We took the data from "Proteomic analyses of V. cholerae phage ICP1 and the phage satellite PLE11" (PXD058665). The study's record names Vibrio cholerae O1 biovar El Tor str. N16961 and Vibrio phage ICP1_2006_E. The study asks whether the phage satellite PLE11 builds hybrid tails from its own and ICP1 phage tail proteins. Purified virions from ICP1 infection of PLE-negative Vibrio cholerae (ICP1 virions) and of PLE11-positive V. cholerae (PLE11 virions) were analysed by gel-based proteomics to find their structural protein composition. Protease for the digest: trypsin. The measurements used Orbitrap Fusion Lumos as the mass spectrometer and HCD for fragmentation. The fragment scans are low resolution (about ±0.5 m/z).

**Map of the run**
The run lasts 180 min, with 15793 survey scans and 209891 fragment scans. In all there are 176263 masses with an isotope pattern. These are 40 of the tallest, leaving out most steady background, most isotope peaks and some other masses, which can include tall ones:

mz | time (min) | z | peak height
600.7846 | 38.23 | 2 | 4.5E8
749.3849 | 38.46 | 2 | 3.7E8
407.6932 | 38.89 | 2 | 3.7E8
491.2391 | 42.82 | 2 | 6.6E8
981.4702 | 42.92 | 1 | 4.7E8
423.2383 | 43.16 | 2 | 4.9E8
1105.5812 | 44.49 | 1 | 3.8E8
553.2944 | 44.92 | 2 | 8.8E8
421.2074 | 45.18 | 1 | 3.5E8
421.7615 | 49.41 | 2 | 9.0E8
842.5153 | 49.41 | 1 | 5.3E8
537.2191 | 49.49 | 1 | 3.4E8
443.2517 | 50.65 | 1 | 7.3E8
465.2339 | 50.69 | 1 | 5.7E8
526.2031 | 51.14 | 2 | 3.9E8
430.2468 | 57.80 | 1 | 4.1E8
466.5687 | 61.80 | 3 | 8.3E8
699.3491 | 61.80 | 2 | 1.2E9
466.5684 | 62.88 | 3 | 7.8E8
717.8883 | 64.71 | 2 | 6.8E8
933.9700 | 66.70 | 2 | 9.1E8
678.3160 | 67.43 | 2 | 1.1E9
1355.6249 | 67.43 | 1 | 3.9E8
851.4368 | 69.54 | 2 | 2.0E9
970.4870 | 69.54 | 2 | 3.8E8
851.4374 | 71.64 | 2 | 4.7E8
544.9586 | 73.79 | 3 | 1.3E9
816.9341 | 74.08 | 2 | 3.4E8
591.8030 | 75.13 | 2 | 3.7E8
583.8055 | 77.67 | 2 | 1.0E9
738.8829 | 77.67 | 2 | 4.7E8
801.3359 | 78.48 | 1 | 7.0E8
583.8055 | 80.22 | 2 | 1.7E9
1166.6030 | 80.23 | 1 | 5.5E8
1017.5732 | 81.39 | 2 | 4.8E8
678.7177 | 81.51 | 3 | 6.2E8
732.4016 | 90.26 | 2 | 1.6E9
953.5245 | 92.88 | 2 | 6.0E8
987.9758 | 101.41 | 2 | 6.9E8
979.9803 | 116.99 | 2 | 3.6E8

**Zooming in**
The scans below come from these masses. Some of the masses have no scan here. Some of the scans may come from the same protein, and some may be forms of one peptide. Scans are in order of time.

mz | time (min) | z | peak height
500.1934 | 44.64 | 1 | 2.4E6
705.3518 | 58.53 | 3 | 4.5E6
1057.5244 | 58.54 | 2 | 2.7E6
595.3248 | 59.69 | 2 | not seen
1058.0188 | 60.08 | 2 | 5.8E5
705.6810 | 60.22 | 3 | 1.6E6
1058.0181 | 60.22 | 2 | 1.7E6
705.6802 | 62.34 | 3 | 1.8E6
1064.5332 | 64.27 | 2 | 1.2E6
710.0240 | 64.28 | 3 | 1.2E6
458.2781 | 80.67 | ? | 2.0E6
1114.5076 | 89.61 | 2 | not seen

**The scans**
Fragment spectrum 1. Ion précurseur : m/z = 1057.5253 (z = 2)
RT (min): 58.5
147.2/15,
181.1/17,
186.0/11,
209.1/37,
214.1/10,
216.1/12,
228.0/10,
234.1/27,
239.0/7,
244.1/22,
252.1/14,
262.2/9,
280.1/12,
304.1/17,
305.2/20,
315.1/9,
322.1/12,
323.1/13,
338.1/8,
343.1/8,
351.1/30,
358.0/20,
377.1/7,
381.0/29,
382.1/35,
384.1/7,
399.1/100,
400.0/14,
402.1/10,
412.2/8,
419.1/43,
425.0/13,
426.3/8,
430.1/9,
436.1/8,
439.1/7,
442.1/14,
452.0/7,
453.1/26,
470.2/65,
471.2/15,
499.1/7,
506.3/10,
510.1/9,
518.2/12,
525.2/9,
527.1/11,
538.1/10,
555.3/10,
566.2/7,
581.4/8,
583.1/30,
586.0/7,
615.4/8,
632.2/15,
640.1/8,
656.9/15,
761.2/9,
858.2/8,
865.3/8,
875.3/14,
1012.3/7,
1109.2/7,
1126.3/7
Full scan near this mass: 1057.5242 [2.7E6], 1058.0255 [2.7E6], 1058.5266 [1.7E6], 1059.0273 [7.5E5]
Peak annotations: y1 = 147.2; y2-H2O = 216.1; y2 or a2 = 234.1; b2-H2O = 244.1; b2 = 262.2; y3 = 305.2; b3-H2O = 381.0; b3-NH3 = 382.1; b3 = 399.1; b3 M+1 = 400.0; y4-NH3 = 402.1; y4 = 419.1; a4 = 442.1; b4-H2O = 452.0; b4-NH3 = 453.1; b4 = 470.2; b4 M+1 = 471.2; y5 = 518.2; a5 = 555.3; b5-NH3 = 566.2; b5 = 583.1; y6-NH3 = 615.4; y6 = 632.2; y7 = 761.2; y8-NH3 or y16 2+ = 858.2; y8 = 875.3; b9 = 1012.3; b10 = 1126.3
Best hit: FNHAISNLDNINENVNASK, almost certain
Protein: Flagellin D (flaD, P0C6C6, Vibrio cholerae)

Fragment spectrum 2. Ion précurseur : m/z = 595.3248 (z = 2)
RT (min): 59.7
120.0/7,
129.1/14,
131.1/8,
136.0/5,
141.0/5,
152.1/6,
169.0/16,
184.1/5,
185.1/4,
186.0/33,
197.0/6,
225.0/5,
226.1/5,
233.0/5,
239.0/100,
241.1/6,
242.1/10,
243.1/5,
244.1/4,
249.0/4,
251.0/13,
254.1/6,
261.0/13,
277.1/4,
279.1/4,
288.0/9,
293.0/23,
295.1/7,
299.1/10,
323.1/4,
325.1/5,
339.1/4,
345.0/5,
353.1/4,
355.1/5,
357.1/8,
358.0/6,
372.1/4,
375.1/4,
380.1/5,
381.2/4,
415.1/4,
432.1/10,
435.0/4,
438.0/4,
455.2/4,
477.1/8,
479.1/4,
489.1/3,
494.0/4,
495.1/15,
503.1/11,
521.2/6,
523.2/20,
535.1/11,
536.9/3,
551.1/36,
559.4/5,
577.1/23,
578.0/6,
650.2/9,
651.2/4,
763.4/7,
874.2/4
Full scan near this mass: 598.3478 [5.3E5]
Peak annotations: Imm-F = 120.0; y1-H2O = 129.1; b2-NH3 = 169.0; b2 = 186.0; y2 = 261.0; b3 = 299.1; y3-H2O = 357.1; y3 = 375.1; y4-NH3 = 415.1; y4 = 432.1; y5 = 503.1; b5-NH3 = 523.2; y6 = 650.2; y6 M+1 = 651.2; y7 = 763.4
Best hit: GQLQIFAGNNK, almost certain
Protein: Flagellin D (flaD, P0C6C6, Vibrio cholerae)

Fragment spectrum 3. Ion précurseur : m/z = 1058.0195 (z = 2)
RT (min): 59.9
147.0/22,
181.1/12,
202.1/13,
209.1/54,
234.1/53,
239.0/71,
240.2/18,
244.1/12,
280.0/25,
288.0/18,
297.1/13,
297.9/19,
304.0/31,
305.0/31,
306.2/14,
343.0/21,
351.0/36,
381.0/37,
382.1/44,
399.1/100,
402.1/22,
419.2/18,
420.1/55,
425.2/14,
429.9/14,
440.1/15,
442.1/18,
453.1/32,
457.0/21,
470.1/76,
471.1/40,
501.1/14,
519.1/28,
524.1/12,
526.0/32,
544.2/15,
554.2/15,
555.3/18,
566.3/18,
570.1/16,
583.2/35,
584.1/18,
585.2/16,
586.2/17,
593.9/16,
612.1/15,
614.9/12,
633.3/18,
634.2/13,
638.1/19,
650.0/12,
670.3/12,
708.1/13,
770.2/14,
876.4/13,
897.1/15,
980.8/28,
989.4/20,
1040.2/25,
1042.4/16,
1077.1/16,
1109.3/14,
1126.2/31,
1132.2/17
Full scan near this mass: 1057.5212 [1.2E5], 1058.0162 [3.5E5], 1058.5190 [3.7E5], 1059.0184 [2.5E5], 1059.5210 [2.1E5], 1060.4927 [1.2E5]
Against scan 1, this peptide measures about 0.99 Da heavier. The peaks in common include that scan's b3, b4, b5 and y1.
Peak annotations: y1 = 147.0; y2 = 234.1; b2-H2O = 244.1; y3-NH3 = 288.0; b3-H2O = 381.0; b3-NH3 = 382.1; b3 = 399.1; y4-H2O = 402.1; y4 = 420.1; a4 = 442.1; b4-NH3 = 453.1; b4 = 470.1; y5-H2O = 501.1; y5 = 519.1; b5 = 583.2; y6 = 633.3; b6 = 670.3; y8 = 876.4; y9 = 989.4; b10-NH3 = 1109.3
Best hit: FNHAISNLDNINENVN(+0.98)ASK, more likely than not; alternatively FNHAISNLDNINEN(+0.98)VNASK, less likely
Too few site-determining ions to place the modification firmly.
Protein: Flagellin D (flaD, P0C6C6, Vibrio cholerae)

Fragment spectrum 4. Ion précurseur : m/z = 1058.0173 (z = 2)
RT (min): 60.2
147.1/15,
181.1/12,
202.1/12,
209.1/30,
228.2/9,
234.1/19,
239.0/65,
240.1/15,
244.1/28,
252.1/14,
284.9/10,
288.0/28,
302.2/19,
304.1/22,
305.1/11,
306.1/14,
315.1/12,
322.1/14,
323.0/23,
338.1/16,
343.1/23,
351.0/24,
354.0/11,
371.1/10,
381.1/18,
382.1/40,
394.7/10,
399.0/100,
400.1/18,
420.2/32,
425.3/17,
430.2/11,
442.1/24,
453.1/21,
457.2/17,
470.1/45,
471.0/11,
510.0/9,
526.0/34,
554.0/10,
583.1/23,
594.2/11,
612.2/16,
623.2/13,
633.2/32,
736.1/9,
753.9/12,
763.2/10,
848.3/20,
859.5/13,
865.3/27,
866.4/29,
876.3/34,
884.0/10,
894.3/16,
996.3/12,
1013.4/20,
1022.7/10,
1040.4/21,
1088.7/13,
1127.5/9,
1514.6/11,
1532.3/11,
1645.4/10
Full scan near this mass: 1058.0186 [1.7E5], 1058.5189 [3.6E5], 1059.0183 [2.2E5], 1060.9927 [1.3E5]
Relative to scan 1, this peptide measures about 0.98 Da heavier. Recurring here: scan 1's b3, b4, b5, y1 and y3.
Peak annotations: y1 = 147.1; y2 = 234.1; b2-H2O = 244.1; y3-NH3 = 288.0; y3 = 305.1; a3 = 371.1; b3-H2O = 381.1; b3-NH3 = 382.1; b3 = 399.0; b3 M+1 = 400.1; y4 = 420.2; a4 = 442.1; b4-NH3 = 453.1; b4 = 470.1; b4 M+1 = 471.0; b5 = 583.1; y6 = 633.2; b15 2+ = 848.3; y8 = 876.3; y14-H2O = 1514.6
Best hit: FNHAISNLDNINENVN(+0.98)ASK, highly likely
Protein: Flagellin D (flaD, P0C6C6, Vibrio cholerae)

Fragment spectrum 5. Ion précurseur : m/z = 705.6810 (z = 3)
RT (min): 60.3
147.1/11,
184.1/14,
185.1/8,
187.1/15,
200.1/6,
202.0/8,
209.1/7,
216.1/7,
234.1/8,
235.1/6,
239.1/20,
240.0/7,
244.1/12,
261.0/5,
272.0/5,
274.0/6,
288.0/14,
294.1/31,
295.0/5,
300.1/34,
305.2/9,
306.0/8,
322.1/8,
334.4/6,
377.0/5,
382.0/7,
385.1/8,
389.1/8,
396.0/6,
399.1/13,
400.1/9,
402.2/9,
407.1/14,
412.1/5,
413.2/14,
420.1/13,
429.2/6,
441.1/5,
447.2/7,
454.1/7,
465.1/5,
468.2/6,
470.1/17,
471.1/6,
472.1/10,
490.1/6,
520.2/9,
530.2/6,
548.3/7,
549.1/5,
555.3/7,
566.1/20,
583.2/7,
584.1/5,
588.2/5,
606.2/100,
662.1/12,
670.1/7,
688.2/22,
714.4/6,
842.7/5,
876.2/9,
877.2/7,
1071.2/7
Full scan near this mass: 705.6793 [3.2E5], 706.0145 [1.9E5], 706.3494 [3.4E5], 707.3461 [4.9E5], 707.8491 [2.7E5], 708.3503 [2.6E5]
Same neutral mass as scan 4, in a different charge state and at about the same time. The peaks in common include that scan's b3, b4, b5, y1, y2, y3, y4 and y8.
Peak annotations: y1 = 147.1; b3 2+ = 200.1; y2-H2O = 216.1; y2 = 234.1; b2-H2O = 244.1; y3-NH3 = 288.0; y3 = 305.2; b3 = 399.1; y4-H2O = 402.2; y4 = 420.1; b4 = 470.1; b4 M+1 = 471.1; b5 = 583.2; y8 = 876.2
Best hit: FNHAISNLDNINENVN(+0.98)ASK, more likely than not; alternatively FNHAISNLDNIN(+0.98)ENVNASK, less likely; alternatively FNHAISNLDNINEN(+0.98)VNASK, less likely
Too few site-determining ions to place the modification firmly.
Protein: Flagellin D (flaD, P0C6C6, Vibrio cholerae)

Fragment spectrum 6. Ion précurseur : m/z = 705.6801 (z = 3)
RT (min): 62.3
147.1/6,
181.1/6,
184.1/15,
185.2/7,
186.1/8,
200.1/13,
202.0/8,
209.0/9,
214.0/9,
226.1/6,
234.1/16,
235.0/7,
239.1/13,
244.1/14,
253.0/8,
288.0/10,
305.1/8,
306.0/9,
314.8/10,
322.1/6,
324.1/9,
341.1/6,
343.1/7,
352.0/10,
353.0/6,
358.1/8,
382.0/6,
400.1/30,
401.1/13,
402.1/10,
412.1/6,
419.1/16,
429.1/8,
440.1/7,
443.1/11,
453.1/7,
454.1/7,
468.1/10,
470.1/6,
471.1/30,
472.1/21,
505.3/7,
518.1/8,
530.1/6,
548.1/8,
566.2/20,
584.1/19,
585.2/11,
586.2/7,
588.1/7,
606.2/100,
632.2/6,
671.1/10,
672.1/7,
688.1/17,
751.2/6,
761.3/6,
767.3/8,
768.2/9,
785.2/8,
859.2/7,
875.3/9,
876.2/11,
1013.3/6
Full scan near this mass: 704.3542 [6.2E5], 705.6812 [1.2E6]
Same neutral mass as scan 4, in a different charge state, but 2 min later. A modification may sit on another residue here, which would move the fragments between the two sites. Recurring here: that scan's y1, y2 and y3.
Peak annotations: y1 = 147.1; y2 = 234.1; y3-NH3 = 288.0; y3 = 305.1; b3-H2O = 382.0; b3 = 400.1; y4 = 419.1; a4 = 443.1; b4-H2O = 453.1; b4 = 471.1; y5 = 518.1; b5-H2O = 566.2; b5 = 584.1; y6 = 632.2; b6 = 671.1; y7 = 761.3; b7-H2O = 767.3; b7-NH3 = 768.2; b7 = 785.2; y8 = 875.3; b9 = 1013.3
Best hit: FN(+0.98)HAISNLDNINENVNASK, highly likely
Protein: Flagellin D (flaD, P0C6C6, Vibrio cholerae)

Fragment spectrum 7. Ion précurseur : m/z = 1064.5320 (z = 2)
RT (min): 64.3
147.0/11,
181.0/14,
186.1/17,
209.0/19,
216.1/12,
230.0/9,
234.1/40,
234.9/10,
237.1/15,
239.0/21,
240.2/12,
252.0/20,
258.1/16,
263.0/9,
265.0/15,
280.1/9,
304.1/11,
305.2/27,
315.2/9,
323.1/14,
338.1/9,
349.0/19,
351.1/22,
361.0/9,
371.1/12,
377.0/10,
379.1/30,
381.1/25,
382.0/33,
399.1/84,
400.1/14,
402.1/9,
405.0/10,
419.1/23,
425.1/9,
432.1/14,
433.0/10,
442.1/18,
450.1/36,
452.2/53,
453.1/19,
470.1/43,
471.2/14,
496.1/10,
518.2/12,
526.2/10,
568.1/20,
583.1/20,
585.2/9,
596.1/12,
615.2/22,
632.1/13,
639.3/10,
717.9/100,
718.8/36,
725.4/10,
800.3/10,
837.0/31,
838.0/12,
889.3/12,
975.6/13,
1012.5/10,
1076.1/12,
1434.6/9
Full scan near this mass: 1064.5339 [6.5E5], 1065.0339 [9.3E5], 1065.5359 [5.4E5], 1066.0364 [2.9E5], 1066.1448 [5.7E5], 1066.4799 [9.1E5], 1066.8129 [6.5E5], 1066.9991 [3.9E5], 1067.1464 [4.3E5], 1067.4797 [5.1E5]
Against scan 1, this peptide measures about 14.01 Da heavier. Recurring here: that scan's b4, b5, b9, y1, y3, y4, y5 and y6. Moved by the same mass: scan 1's y8 to 889.3.
Peak annotations: y1 = 147.0; y2-H2O = 216.1; y2 or a2 = 234.1; y3 = 305.2; a3 = 371.1; b3-H2O = 381.1; b3-NH3 = 382.0; b3 = 399.1; b3 M+1 = 400.1; y4-NH3 = 402.1; y4 = 419.1; a4 = 442.1; b4-H2O = 452.2; b4 = 470.1; b4 M+1 = 471.2; y5 = 518.2; b5 = 583.1; y6-NH3 = 615.2; y6 = 632.1; y8 = 889.3; b9 = 1012.5
Best hit: FNHAISNLDNINE(+14.02)NVNASK, highly likely
Protein: Flagellin D (flaD, P0C6C6, Vibrio cholerae)

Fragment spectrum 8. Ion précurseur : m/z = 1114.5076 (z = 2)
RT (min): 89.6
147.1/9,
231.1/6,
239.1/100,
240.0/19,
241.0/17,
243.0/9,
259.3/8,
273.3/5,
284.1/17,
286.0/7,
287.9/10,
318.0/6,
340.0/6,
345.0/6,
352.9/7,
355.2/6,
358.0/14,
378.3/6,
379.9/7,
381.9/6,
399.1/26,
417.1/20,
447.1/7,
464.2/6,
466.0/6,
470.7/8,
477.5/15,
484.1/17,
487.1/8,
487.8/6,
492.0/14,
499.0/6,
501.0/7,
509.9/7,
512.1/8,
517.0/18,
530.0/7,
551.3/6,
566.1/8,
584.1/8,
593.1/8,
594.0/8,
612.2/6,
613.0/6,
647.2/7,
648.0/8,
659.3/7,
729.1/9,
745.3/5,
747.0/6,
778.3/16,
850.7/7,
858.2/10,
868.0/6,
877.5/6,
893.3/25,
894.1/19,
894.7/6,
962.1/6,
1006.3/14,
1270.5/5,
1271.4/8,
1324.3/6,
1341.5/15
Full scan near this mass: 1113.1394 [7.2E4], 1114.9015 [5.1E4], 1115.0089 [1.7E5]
Peak annotations: y1 = 147.1; b3-H2O = 284.1; b4-H2O = 399.1; b4 = 417.1; y4 = 492.0; b5-H2O = 512.1; b5 = 530.0; y5 = 593.1; b6 = 659.3; y7 = 778.3; y8 = 893.3; y9 = 1006.3; y11 = 1270.5; y12 = 1341.5
Best hit: EGDDIEEVATYIN(+0.98)GQTDMVK, almost certain
Protein: Flagellin D (flaD, P0C6C6, Vibrio cholerae)

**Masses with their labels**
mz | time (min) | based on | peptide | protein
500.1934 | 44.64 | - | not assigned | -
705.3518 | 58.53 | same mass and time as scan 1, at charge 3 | FNHAISNLDNINENVNASK | flaD
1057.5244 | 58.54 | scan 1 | FNHAISNLDNINENVNASK | flaD
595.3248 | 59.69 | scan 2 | GQLQIFAGNNK | flaD
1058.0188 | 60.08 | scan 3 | FNHAISNLDNINENVN(+0.98)ASK (site uncertain) | flaD
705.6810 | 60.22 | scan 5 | FNHAISNLDNINENVN(+0.98)ASK (site uncertain) | flaD
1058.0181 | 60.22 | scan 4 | FNHAISNLDNINENVN(+0.98)ASK | flaD
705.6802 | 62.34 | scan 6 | FN(+0.98)HAISNLDNINENVNASK | flaD
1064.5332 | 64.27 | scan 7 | FNHAISNLDNINE(+14.02)NVNASK | flaD
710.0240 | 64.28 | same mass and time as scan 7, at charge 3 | FNHAISNLDNINE(+14.02)NVNASK | flaD
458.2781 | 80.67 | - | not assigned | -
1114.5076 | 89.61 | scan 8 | EGDDIEEVATYIN(+0.98)GQTDMVK | flaD

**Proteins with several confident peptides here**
- Scans 1, 2, 3, 4, 5, 6, 7 and 8: 3 peptides of Flagellin D (flaD, P0C6C6, Vibrio cholerae). These scans cover residues 215-234, 241-251 and 315-333 of its 377 residues.